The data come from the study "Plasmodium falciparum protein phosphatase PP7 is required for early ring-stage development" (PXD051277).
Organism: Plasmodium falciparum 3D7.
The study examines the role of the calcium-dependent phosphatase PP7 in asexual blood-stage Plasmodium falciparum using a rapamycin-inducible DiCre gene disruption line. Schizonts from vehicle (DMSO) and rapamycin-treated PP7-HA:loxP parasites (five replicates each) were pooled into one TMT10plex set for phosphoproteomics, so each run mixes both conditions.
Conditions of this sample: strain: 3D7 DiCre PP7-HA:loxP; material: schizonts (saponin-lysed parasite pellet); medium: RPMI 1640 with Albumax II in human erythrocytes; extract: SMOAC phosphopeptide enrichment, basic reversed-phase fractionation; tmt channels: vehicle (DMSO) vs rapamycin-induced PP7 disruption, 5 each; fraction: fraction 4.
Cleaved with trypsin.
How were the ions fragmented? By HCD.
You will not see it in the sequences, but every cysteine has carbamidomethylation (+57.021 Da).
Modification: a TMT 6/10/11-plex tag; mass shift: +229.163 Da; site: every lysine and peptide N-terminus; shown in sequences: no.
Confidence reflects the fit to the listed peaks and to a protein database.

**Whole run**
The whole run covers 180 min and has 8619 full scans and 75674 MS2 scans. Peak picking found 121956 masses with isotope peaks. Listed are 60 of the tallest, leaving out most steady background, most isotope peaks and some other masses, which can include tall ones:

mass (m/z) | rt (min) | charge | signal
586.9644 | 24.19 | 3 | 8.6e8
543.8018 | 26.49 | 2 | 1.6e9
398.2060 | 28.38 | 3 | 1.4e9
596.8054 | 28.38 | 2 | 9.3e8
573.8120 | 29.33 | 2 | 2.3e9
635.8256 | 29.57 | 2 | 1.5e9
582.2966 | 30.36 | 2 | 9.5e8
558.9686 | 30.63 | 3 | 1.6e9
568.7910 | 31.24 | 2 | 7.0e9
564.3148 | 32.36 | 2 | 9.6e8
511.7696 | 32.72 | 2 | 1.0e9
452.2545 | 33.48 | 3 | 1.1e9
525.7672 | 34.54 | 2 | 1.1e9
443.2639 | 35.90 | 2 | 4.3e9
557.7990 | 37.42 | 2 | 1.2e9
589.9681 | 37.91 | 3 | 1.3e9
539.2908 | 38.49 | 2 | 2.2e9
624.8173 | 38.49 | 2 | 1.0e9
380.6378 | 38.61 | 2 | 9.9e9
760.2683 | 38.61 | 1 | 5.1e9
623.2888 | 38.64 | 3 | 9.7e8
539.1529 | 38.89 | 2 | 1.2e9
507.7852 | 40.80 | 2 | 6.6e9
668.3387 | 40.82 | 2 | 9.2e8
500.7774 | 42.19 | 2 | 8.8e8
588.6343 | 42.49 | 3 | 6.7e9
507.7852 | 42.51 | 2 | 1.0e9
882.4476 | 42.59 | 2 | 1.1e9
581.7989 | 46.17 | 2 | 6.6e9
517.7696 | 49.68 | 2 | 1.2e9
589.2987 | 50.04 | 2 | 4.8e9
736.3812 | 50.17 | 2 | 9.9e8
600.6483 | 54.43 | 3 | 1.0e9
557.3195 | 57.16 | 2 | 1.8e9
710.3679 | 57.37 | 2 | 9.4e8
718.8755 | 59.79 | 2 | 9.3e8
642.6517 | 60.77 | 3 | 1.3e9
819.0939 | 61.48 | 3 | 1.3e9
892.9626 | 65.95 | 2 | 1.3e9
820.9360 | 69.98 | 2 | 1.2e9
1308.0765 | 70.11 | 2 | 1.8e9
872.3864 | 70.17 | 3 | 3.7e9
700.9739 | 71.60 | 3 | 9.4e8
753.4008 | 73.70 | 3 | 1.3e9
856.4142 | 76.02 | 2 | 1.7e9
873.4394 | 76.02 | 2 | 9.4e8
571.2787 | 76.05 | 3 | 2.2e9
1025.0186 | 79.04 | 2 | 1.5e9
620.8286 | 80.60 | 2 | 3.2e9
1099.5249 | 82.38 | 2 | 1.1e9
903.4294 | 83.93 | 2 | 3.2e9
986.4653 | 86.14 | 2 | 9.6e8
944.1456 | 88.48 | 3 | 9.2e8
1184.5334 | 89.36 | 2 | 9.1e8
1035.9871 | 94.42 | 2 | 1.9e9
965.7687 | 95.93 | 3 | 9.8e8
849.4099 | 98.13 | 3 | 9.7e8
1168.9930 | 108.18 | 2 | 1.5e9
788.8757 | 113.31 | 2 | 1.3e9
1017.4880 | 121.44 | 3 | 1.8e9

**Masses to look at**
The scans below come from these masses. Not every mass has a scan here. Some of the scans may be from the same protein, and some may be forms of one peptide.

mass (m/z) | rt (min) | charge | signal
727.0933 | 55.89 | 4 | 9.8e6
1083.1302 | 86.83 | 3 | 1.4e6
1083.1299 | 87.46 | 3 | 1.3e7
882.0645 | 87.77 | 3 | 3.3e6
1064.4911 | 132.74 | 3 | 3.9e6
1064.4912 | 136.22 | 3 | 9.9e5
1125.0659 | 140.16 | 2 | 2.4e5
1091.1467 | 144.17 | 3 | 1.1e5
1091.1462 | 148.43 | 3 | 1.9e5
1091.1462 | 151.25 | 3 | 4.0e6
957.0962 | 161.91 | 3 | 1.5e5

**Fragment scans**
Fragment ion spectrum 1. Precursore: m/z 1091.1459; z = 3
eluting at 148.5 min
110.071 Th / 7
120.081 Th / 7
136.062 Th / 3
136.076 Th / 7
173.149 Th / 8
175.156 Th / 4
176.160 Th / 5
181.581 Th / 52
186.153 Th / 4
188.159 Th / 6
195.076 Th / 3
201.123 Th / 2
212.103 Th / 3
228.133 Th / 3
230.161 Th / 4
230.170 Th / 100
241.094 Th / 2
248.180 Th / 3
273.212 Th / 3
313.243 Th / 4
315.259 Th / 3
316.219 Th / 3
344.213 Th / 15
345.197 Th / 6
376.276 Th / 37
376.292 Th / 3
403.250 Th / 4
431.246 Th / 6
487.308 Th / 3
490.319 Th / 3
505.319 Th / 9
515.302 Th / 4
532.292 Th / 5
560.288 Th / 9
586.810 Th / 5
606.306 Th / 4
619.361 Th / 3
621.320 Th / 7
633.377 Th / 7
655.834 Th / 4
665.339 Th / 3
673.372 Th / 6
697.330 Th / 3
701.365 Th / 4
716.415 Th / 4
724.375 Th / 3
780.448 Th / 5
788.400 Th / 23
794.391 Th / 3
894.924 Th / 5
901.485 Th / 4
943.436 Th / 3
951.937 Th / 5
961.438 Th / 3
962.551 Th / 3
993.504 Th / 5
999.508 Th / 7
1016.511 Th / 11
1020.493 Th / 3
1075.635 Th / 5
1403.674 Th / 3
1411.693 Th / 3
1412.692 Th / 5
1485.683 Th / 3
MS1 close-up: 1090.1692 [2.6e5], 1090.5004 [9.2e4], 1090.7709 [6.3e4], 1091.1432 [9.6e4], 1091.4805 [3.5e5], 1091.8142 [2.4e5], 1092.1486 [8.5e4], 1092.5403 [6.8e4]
Fragment assignments: 376.276 y1 +K | 505.319 y2 +E | 633.377 y3 +Q | 780.448 y4 +F | 1403.674 y9 | 344.213 b1 +N | 431.246 b2 +S | 560.288 b3 +E | 673.372 b4 +L | 788.400 b5 +D | 901.485 b6 +I | 1016.511 b7 +D | 586.810 b8++ +R | 487.308 y2-H2O | 962.551 y6-H3PO4 | 1075.635 y7-H3PO4 | 621.320 b9-H3PO4++ | 316.219 a1 | 403.250 a2 | 532.292 a3 | 120.081 imm F | 230.170 cleaved tag
Proposed peptide: NSELDIDRS(+79.97)S(+79.97)FNTDDLS(+79.97)LFQEK
P(correct): 0.50
Not ruled out: NSELDIDRS(+79.97)SFNT(+79.97)DDLS(+79.97)LFQEK 0.40

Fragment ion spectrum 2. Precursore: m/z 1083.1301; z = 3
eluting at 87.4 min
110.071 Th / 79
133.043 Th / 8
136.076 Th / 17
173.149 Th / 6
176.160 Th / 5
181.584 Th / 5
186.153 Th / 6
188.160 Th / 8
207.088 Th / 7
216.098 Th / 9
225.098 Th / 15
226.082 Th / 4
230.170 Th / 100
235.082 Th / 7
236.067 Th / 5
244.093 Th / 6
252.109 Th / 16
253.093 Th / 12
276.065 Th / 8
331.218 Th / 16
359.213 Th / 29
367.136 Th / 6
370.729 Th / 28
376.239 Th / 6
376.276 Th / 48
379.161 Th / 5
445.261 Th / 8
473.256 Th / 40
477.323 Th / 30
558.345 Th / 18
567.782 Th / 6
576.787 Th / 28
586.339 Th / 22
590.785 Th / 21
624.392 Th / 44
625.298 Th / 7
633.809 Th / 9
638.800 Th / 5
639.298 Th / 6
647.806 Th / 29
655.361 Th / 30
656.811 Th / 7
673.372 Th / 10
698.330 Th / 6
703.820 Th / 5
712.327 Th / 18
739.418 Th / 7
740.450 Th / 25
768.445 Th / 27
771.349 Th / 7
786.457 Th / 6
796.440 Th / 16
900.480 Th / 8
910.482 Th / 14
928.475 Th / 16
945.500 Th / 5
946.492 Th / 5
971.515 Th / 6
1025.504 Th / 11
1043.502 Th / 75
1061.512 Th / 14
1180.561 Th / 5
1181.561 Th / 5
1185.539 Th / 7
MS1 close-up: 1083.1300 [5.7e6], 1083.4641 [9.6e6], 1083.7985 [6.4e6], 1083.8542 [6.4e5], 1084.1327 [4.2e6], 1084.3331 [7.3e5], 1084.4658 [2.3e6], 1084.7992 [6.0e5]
Fragment assignments: 376.276 y1 +K | 477.323 y2 +T | 624.392 y3 +F | 739.418 y4 +D | 796.440 y5 +G | 910.482 y6 +N | 1025.504 y7 +D | 1185.539 y8 +C | 359.213 b1 +E | 473.256 b2 +N | 586.339 b3 +L | 655.361 b4-H3PO4 | 768.445 b5-H3PO4 | 928.475 b6-H3PO4 | 1043.502 b7-H3PO4 | 1180.561 b8-H3PO4 | 590.785 b8-H3PO4++ | 647.806 b9-H3PO4++ | 712.327 b10-H3PO4++ | 331.218 a1 | 445.261 a2 | 558.345 a3 | 216.098 int. TN | 225.098 int. DH-CO | 226.082 int. NE-H2O | 244.093 int. NE | 252.109 int. HN | 253.093 int. DH | 276.065 int. CD | 367.136 int. DHN | 379.161 int. YTN | 110.071 imm H | 133.043 imm C(cam) | 136.076 imm Y | 230.170 cleaved tag | 1181.561 b8-H3PO4 isotope
Proposed peptide: ENLS(+79.97)LCDHNEYTNYCDNGDFTK
P(correct): 0.35
Not ruled out: ENLSLCDHNEYT(+79.97)NYCDNGDFTK 0.30; ENLSLCDHNEY(+79.97)TNYCDNGDFTK 0.20; ENLSLCDHNEYTNY(+79.97)CDNGDFTK 0.15

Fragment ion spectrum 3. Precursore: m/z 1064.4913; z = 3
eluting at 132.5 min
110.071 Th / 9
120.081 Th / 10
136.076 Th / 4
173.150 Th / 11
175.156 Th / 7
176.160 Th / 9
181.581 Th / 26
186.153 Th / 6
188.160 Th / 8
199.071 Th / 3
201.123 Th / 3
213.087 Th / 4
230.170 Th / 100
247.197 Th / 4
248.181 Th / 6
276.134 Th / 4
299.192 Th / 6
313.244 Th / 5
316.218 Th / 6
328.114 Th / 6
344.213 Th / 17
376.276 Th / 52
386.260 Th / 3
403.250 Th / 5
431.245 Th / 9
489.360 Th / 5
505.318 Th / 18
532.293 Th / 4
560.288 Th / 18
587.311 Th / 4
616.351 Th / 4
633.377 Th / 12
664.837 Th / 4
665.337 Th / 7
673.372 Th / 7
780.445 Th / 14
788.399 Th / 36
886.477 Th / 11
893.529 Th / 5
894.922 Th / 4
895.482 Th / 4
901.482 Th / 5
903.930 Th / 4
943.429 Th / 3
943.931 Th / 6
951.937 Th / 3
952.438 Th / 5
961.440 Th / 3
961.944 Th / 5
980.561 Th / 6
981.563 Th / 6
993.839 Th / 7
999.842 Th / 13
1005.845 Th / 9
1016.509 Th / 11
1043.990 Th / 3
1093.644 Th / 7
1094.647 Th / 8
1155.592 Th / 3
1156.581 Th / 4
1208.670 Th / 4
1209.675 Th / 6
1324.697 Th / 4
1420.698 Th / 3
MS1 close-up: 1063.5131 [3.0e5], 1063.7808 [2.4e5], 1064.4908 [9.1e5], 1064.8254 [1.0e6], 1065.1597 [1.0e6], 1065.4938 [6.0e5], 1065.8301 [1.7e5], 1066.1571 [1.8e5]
Fragment assignments: 376.276 y1 +K | 505.318 y2 +E | 633.377 y3 +Q | 780.445 y4 +F | 893.529 y5 +L | 980.561 y6 +S | 1093.644 y7 +L | 1208.670 y8 +D | 344.213 b1 +N | 431.245 b2 +S | 560.288 b3 +E | 673.372 b4 +L | 788.399 b5 +D | 901.482 b6 +I | 1016.509 b7 +D | 616.351 y3-NH3 | 961.440 y14-H3PO4++ | 1155.592 b8-NH3 | 664.837 b10-H3PO4++ | 316.218 a1 | 403.250 a2 | 532.293 a3 | 201.123 int. LS | 276.134 int. FQ | 120.081 imm F | 230.170 cleaved tag | 961.944 y14-H3PO4++ isotope | 981.563 y6 isotope | 1094.647 y7 isotope
Proposed peptide: NSELDIDRSS(+79.97)FNT(+79.97)DDLSLFQEK
P(correct): 0.55
Not ruled out: NSELDIDRS(+79.97)SFNT(+79.97)DDLSLFQEK 0.35; NSELDIDRS(+79.97)S(+79.97)FNTDDLSLFQEK 0.05

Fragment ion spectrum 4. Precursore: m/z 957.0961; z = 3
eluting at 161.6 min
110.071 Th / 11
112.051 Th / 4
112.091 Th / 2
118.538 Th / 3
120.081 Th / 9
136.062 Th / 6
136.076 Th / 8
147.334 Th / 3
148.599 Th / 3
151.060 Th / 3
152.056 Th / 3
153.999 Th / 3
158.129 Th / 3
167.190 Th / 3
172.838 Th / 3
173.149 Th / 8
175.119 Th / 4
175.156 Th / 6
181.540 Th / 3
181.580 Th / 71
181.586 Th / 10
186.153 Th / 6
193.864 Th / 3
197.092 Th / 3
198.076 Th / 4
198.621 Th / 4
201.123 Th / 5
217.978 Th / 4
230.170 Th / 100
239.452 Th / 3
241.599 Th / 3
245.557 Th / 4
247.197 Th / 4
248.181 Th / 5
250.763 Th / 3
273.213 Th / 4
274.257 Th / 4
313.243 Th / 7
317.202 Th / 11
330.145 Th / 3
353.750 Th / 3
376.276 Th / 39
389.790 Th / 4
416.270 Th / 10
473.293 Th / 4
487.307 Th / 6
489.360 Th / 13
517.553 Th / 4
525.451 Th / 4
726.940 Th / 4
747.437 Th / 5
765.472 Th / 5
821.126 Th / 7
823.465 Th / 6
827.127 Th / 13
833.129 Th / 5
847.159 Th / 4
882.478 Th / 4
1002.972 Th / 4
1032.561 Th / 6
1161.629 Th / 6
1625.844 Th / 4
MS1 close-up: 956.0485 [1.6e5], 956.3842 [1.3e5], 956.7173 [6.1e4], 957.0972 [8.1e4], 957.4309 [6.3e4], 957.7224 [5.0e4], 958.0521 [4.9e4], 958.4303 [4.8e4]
Fragment assignments: 376.276 y1 +K | 489.360 y2 +I | 765.472 y4 +FE | 317.202 b1 +S | 416.270 b2 +V | 487.307 b3 +A | 120.081 imm F | 136.076 imm Y | 230.170 cleaved tag
Proposed peptide: SVAS(+79.97)S(+79.97)S(+79.97)S(+79.97)TYKDNVFEIK
P(correct): 0.10
Not ruled out: SVAS(+79.97)S(+79.97)SS(+79.97)T(+79.97)YKDNVFEIK 0.05; SVAS(+79.97)S(+79.97)SS(+79.97)TY(+79.97)KDNVFEIK 0.05; SVAS(+79.97)S(+79.97)S(+79.97)ST(+79.97)YKDNVFEIK 0.05; something else 0.75

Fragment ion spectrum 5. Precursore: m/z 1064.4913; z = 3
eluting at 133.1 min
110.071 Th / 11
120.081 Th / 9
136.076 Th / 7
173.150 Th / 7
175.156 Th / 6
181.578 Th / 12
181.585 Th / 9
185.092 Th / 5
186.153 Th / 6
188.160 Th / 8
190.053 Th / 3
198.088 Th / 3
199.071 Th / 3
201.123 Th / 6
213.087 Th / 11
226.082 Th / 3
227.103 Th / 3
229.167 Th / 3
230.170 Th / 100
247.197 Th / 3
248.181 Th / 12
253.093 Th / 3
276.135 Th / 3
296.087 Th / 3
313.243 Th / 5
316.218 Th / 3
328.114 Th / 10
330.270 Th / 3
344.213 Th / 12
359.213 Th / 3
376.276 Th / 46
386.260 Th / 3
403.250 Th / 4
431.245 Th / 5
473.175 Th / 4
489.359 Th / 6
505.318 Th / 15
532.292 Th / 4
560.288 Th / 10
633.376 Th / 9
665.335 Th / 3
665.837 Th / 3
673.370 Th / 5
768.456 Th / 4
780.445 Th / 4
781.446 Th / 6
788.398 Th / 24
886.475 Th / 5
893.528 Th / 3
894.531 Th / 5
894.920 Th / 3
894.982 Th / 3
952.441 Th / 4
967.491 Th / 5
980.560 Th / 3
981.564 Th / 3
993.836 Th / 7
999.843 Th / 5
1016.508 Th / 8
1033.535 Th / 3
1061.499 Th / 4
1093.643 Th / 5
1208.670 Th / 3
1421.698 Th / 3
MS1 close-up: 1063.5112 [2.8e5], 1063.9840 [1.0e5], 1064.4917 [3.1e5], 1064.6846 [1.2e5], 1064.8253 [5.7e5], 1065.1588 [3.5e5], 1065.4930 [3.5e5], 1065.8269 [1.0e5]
Fragment assignments: 376.276 y1 +K | 505.318 y2 +E | 633.376 y3 +Q | 780.445 y4 +F | 893.528 y5 +L | 980.560 y6 +S | 1093.643 y7 +L | 1208.670 y8 +D | 344.213 b1 +N | 431.245 b2 +S | 560.288 b3 +E | 673.370 b4 +L | 788.398 b5 +D | 1016.508 b7 +ID | 316.218 a1 | 403.250 a2 | 532.292 a3 | 120.081 imm F | 230.170 cleaved tag | 981.564 y6 isotope
Proposed peptide: NSELDIDRS(+79.97)S(+79.97)FNTDDLSLFQEK
P(correct): 0.45
Not ruled out: NSELDIDRS(+79.97)SFNT(+79.97)DDLSLFQEK 0.30; NSELDIDRSS(+79.97)FNT(+79.97)DDLSLFQEK 0.25

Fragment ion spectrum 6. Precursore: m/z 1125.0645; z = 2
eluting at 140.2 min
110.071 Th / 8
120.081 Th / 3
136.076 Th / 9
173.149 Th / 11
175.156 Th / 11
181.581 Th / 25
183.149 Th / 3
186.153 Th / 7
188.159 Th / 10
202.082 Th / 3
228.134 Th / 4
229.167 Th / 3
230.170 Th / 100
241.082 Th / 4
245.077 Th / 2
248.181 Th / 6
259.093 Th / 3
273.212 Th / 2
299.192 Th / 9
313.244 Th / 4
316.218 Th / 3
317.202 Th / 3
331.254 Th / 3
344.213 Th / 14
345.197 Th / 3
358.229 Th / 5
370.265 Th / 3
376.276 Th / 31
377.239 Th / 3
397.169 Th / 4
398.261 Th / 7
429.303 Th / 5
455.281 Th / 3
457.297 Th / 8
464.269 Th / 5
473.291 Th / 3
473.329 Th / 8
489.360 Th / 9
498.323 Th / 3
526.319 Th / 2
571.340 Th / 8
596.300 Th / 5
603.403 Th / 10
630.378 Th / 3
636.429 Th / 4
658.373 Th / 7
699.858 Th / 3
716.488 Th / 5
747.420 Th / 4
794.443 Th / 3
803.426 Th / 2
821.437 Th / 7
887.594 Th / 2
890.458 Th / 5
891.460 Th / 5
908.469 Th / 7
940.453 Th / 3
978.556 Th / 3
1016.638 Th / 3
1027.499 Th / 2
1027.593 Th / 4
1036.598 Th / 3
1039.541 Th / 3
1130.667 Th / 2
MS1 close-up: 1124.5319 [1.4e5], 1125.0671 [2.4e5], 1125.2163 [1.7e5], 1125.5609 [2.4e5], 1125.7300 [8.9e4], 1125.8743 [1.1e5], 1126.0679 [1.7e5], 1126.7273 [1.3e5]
Fragment assignments: 376.276 y1 +K | 489.360 y2 +L | 603.403 y3 +N | 716.488 y4 +I | 1130.667 y8 | 397.169 b1 +S(+79.97) | 398.261 b2-H3PO4 | 455.281 b3-H3PO4 | 526.319 b4-H3PO4 | 230.170 cleaved tag
Proposed peptide: S(+79.97)VGAS(+79.97)TLNDEGIINLK
P(correct): 0.60
Not ruled out: S(+79.97)VGAST(+79.97)LNDEGIINLK 0.35

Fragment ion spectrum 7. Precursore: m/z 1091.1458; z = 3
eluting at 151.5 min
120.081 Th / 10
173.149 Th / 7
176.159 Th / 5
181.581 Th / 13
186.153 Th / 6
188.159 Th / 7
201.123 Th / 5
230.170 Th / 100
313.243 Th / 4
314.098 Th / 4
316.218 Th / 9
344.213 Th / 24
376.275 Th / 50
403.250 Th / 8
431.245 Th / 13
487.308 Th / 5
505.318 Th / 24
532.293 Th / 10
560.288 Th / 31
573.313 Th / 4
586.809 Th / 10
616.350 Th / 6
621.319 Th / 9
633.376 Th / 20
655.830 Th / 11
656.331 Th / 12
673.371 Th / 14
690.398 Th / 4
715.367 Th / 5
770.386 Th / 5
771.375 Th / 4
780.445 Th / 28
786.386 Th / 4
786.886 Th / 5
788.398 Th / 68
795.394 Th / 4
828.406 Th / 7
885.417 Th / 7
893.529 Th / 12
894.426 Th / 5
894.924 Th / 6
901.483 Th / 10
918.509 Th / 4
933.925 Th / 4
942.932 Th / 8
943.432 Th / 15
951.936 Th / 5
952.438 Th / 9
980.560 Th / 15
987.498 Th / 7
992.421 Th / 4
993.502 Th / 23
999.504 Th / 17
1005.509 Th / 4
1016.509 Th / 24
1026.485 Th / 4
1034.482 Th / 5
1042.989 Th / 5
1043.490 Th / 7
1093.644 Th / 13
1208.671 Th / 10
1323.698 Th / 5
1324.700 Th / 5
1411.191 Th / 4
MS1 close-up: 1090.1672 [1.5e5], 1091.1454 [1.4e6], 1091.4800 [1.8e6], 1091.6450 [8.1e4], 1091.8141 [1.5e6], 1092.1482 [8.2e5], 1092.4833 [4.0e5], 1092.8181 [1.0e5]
Fragment assignments: 376.275 y1 +K | 505.318 y2 +E | 633.376 y3 +Q | 780.445 y4 +F | 893.529 y5 +L | 980.560 y6 +S | 1093.644 y7 +L | 1208.671 y8 +D | 1323.698 y9 +D | 344.213 b1 +N | 431.245 b2 +S | 560.288 b3 +E | 673.371 b4 +L | 788.398 b5 +D | 901.483 b6 +I | 1016.509 b7 +D | 586.809 b8++ +R | 487.308 y2-H2O | 616.350 y3-NH3 | 770.386 b5-H2O | 771.375 b5-NH3 | 621.319 b9-H3PO4++ | 316.218 a1 | 403.250 a2 | 532.293 a3 | 201.123 int. LS | 120.081 imm F | 230.170 cleaved tag | 1324.700 y9 isotope
Proposed peptide: NSELDIDRS(+79.97)S(+79.97)FNT(+79.97)DDLSLFQEK
P(correct): 0.95

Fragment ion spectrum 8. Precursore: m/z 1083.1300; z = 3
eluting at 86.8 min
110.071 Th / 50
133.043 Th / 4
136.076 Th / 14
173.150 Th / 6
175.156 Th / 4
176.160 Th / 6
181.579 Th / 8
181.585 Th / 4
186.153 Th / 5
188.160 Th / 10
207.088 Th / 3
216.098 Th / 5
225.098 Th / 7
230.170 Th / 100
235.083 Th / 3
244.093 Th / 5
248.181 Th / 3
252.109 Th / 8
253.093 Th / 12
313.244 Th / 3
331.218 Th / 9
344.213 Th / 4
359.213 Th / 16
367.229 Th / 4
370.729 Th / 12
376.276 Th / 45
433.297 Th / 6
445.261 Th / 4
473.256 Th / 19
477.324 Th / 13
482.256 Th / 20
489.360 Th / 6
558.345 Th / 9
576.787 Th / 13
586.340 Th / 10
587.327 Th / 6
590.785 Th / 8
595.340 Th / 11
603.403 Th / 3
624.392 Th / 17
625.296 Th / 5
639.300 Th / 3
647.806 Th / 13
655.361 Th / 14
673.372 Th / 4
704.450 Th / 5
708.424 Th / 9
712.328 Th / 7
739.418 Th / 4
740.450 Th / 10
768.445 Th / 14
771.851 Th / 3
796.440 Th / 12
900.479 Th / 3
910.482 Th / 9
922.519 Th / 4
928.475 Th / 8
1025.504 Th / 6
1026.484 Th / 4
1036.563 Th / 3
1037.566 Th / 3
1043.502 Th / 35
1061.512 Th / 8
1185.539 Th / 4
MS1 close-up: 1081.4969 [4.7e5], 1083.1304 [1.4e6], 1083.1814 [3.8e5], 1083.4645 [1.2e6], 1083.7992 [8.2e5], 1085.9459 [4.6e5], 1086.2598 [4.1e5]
Fragment assignments: 376.276 y1 +K | 477.324 y2 +T | 624.392 y3 +F | 739.418 y4 +D | 796.440 y5 +G | 910.482 y6 +N | 1025.504 y7 +D | 1185.539 y8 +C | 359.213 b1 +E | 473.256 b2 +N | 586.340 b3 +L | 655.361 b4-H3PO4 | 768.445 b5-H3PO4 | 928.475 b6-H3PO4 | 1043.502 b7-H3PO4 | 590.785 b8-H3PO4++ | 647.806 b9-H3PO4++ | 712.328 b10-H3PO4++ | 331.218 a1 | 445.261 a2 | 558.345 a3 | 216.098 int. TN | 225.098 int. DH-CO | 244.093 int. NE | 252.109 int. HN | 253.093 int. DH | 110.071 imm H | 133.043 imm C(cam) | 136.076 imm Y | 230.170 cleaved tag
Proposed peptide: ENLS(+79.97)LCDHNEYTNYCDNGDFTK
P(correct): 0.99

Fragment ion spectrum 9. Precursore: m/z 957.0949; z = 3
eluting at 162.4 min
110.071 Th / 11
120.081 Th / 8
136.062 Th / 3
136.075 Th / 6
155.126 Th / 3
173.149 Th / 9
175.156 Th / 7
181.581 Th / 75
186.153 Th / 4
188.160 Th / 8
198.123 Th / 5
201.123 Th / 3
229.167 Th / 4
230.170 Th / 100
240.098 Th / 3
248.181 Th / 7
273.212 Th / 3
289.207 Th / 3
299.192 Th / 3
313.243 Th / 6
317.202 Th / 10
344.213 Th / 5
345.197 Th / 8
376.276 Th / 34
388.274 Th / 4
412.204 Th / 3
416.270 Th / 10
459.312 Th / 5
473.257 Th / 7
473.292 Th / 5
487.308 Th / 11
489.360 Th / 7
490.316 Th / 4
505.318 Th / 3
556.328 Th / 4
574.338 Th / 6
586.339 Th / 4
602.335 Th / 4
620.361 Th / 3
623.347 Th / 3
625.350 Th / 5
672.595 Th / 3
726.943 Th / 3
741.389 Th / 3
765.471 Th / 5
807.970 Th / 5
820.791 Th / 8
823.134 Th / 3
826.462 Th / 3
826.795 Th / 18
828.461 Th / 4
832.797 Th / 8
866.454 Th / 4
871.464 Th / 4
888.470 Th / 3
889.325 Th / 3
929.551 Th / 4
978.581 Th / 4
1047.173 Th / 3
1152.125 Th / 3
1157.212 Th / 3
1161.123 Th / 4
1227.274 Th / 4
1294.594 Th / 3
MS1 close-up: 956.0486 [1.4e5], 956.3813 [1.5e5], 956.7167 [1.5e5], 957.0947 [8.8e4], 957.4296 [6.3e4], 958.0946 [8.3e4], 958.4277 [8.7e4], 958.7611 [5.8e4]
Fragment assignments: 376.276 y1 +K | 489.360 y2 +I | 765.471 y4 +FE | 978.581 y6 +NV | 317.202 b1 +S | 416.270 b2 +V | 487.308 b3 +A | 574.338 b4 +S | 556.328 b4-H2O | 289.207 a1 | 388.274 a2 | 459.312 a3 | 120.081 imm F | 136.075 imm Y | 230.170 cleaved tag
Proposed peptide: SVASS(+79.97)S(+79.97)S(+79.97)T(+79.97)YKDNVFEIK
P(correct): 0.20
Not ruled out: SVASS(+79.97)S(+79.97)S(+79.97)TY(+79.97)KDNVFEIK 0.20; SVASS(+79.97)S(+79.97)ST(+79.97)Y(+79.97)KDNVFEIK 0.15; SVASSS(+79.97)S(+79.97)T(+79.97)Y(+79.97)KDNVFEIK 0.10; something else 0.35

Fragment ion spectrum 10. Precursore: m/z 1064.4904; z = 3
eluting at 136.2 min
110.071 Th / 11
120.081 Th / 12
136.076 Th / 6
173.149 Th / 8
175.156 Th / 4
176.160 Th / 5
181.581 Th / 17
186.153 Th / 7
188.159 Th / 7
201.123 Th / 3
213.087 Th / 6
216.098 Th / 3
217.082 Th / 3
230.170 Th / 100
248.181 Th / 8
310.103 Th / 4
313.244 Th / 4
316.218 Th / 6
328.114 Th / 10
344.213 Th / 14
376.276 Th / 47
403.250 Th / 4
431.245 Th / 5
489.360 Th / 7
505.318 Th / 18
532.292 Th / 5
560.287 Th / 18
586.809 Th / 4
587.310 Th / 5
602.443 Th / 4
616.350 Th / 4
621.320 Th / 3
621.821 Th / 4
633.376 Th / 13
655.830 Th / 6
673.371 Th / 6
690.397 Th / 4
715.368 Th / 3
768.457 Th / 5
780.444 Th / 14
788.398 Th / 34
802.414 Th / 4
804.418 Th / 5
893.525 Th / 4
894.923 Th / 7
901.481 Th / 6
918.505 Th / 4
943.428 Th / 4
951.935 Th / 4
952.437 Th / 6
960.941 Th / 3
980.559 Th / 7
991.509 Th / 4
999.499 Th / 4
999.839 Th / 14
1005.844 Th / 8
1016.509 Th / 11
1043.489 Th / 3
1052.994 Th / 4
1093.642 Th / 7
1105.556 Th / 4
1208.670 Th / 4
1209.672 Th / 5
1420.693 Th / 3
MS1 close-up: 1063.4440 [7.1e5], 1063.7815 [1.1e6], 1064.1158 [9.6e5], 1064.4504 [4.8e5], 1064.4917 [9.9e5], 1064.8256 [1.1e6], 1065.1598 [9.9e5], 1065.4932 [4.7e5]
Against scan 7, the neutral mass is about 79.97 Da lighter. Recurring here: scan 7's y1, y2, y3, y4, y5, y6, y7 and y8.
Fragment assignments: 376.276 y1 +K | 505.318 y2 +E | 633.376 y3 +Q | 780.444 y4 +F | 893.525 y5 +L | 980.559 y6 +S | 1093.642 y7 +L | 1208.670 y8 +D | 344.213 b1 +N | 431.245 b2 +S | 560.287 b3 +E | 673.371 b4 +L | 788.398 b5 +D | 901.481 b6 +I | 1016.509 b7 +D | 586.809 b8++ +R | 616.350 y3-NH3 | 621.320 b9-H3PO4++ | 316.218 a1 | 403.250 a2 | 532.292 a3 | 201.123 int. LS | 216.098 int. NT | 217.082 int. SE | 120.081 imm F | 230.170 cleaved tag | 587.310 b8++ isotope | 621.821 b9-H3PO4++ isotope | 1209.672 y8 isotope
Proposed peptide: NSELDIDRS(+79.97)S(+79.97)FNTDDLSLFQEK
P(correct): 0.60
Not ruled out: NSELDIDRS(+79.97)SFNT(+79.97)DDLSLFQEK 0.35

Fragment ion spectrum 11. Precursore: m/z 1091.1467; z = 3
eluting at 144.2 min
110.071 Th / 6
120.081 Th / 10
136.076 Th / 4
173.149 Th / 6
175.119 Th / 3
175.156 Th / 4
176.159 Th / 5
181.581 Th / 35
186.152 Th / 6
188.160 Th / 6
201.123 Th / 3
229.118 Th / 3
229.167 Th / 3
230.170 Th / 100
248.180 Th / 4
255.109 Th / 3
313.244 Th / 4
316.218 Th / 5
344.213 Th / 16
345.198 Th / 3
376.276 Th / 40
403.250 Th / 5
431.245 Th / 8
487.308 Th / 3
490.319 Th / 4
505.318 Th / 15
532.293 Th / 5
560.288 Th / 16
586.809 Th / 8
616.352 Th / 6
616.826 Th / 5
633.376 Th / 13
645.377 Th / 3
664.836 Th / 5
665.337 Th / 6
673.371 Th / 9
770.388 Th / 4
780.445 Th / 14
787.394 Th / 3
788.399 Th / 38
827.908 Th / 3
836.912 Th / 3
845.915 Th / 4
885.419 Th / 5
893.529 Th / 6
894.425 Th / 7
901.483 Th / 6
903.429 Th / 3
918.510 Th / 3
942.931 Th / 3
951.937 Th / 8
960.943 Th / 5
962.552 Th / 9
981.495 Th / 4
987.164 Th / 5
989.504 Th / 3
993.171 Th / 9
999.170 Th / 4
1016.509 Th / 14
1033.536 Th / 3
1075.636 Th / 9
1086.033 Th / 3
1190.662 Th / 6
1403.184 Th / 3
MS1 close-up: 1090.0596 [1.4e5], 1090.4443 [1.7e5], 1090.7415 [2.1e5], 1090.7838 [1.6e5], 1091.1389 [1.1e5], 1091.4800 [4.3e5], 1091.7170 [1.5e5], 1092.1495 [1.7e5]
The same precursor as scan 7, but 7 min earlier. A modification may sit on another residue here, which would move the fragments between the two sites. Shared peaks include that scan's b6, b7, b8++, y1, y2, y3, y4 and y5.
Fragment assignments: 376.276 y1 +K | 505.318 y2 +E | 633.376 y3 +Q | 780.445 y4 +F | 893.529 y5 +L | 344.213 b1 +N | 431.245 b2 +S | 560.288 b3 +E | 673.371 b4 +L | 788.399 b5 +D | 901.483 b6 +I | 1016.509 b7 +D | 586.809 b8++ +R | 487.308 y2-H2O | 616.352 y3-NH3 | 962.552 y6-H3PO4 | 1075.636 y7-H3PO4 | 1190.662 y8-H3PO4 | 770.388 b5-H2O | 664.836 b10-H3PO4++ | 316.218 a1 | 403.250 a2 | 532.293 a3 | 645.377 a4 | 201.123 int. LD-CO | 229.118 int. LD | 120.081 imm F | 230.170 cleaved tag | 665.337 b10-H3PO4++ isotope
Proposed peptide: NSELDIDRSS(+79.97)FNT(+79.97)DDLS(+79.97)LFQEK
P(correct): 0.55
Not ruled out: NSELDIDRS(+79.97)SFNT(+79.97)DDLS(+79.97)LFQEK 0.35; NSELDIDRS(+79.97)S(+79.97)FNTDDLS(+79.97)LFQEK 0.05

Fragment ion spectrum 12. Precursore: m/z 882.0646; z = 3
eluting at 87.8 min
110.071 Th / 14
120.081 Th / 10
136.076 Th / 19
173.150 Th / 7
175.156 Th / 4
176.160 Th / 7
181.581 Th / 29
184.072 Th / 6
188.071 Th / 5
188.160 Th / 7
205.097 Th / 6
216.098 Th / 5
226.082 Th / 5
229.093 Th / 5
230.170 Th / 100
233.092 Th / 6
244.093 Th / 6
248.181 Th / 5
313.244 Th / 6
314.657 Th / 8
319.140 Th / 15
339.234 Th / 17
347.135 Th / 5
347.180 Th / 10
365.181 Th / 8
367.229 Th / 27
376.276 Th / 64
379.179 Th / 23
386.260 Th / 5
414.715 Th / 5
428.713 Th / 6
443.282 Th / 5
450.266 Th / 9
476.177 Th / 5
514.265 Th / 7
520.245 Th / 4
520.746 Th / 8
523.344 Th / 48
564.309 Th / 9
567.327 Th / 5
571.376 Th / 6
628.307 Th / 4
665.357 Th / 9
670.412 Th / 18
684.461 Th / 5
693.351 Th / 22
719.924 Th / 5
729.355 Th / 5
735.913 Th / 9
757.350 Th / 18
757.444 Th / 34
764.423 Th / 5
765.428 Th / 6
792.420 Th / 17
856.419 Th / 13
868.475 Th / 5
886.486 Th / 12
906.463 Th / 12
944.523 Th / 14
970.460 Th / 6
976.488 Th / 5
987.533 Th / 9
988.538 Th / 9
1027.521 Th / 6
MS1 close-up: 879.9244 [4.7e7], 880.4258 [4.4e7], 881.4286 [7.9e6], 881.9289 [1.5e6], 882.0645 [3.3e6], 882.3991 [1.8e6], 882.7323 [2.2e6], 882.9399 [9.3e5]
Fragment assignments: 376.276 y1 +K | 523.344 y2 +F | 670.412 y3 +F | 757.444 y4 +S | 886.486 y5 +E | 987.533 y6 +T | 367.229 b1 +H | 514.265 b2 +M(+15.99) | 628.307 b3 +N | 314.657 b3++ | 757.350 b4 +E | 379.179 b4++ | 856.419 b5 +V | 428.713 b5++ | 970.460 b6 +N | 868.475 y5-H2O | 450.266 b2-CH4SO | 564.309 b3-CH4SO | 693.351 b4-CH4SO | 792.420 b5-CH4SO | 906.463 b6-CH4SO | 520.245 b7-H3PO4++ | 339.234 a1 | 729.355 a4 | 216.098 int. NT | 226.082 int. NE-H2O | 229.093 int. NN | 244.093 int. NE | 110.071 imm H | 120.081 imm F | 136.076 imm Y | 230.170 cleaved tag | 988.538 y6 isotope
Proposed peptide: HM(+15.99)NEVNS(+79.97)YENNTESFFK
P(correct): 0.95

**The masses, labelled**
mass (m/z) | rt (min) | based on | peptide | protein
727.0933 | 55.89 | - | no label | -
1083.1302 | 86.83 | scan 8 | ENLS(+79.97)LCDHNEYTNYCDNGDFTK | Uncharacterized protein (Q8IKJ2)
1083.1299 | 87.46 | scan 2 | ENLS(+79.97)LCDHNEYTNYCDNGDFTK (site uncertain) | Uncharacterized protein (Q8IKJ2)
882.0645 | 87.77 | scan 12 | HM(+15.99)NEVNS(+79.97)YENNTESFFK | Uncharacterized protein (Q8IKJ2)
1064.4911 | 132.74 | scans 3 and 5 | NSELDIDRSS(+79.97)FNT(+79.97)DDLSLFQEK (site uncertain) | Uncharacterized protein (Q8IKJ2)
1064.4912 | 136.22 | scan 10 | NSELDIDRS(+79.97)S(+79.97)FNTDDLSLFQEK (site uncertain) | Uncharacterized protein (Q8IKJ2)
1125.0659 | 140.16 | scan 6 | S(+79.97)VGAS(+79.97)TLNDEGIINLK (site uncertain) | Uncharacterized protein (Q8IKJ2)
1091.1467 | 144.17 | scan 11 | NSELDIDRSS(+79.97)FNT(+79.97)DDLS(+79.97)LFQEK (site uncertain) | Uncharacterized protein (Q8IKJ2)
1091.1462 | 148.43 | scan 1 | NSELDIDRS(+79.97)S(+79.97)FNTDDLS(+79.97)LFQEK (site uncertain) | Uncharacterized protein (Q8IKJ2)
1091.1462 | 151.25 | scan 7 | NSELDIDRS(+79.97)S(+79.97)FNT(+79.97)DDLSLFQEK | Uncharacterized protein (Q8IKJ2)
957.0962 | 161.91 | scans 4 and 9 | SVASS(+79.97)S(+79.97)S(+79.97)T(+79.97)YKDNVFEIK (only a guess) | Uncharacterized protein (Q8IKJ2), if the peptide is right

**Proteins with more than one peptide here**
- Scans 1, 2, 3, 5, 6, 7, 8, 10, 11 and 12: 4 peptides of Uncharacterized protein (PF3D7_1464500, Q8IKJ2). These scans cover residues 2201-2217, 2269-2290, 2333-2348 and 2388-2409 of its 3251 residues. Scans 4 and 9 may belong here too.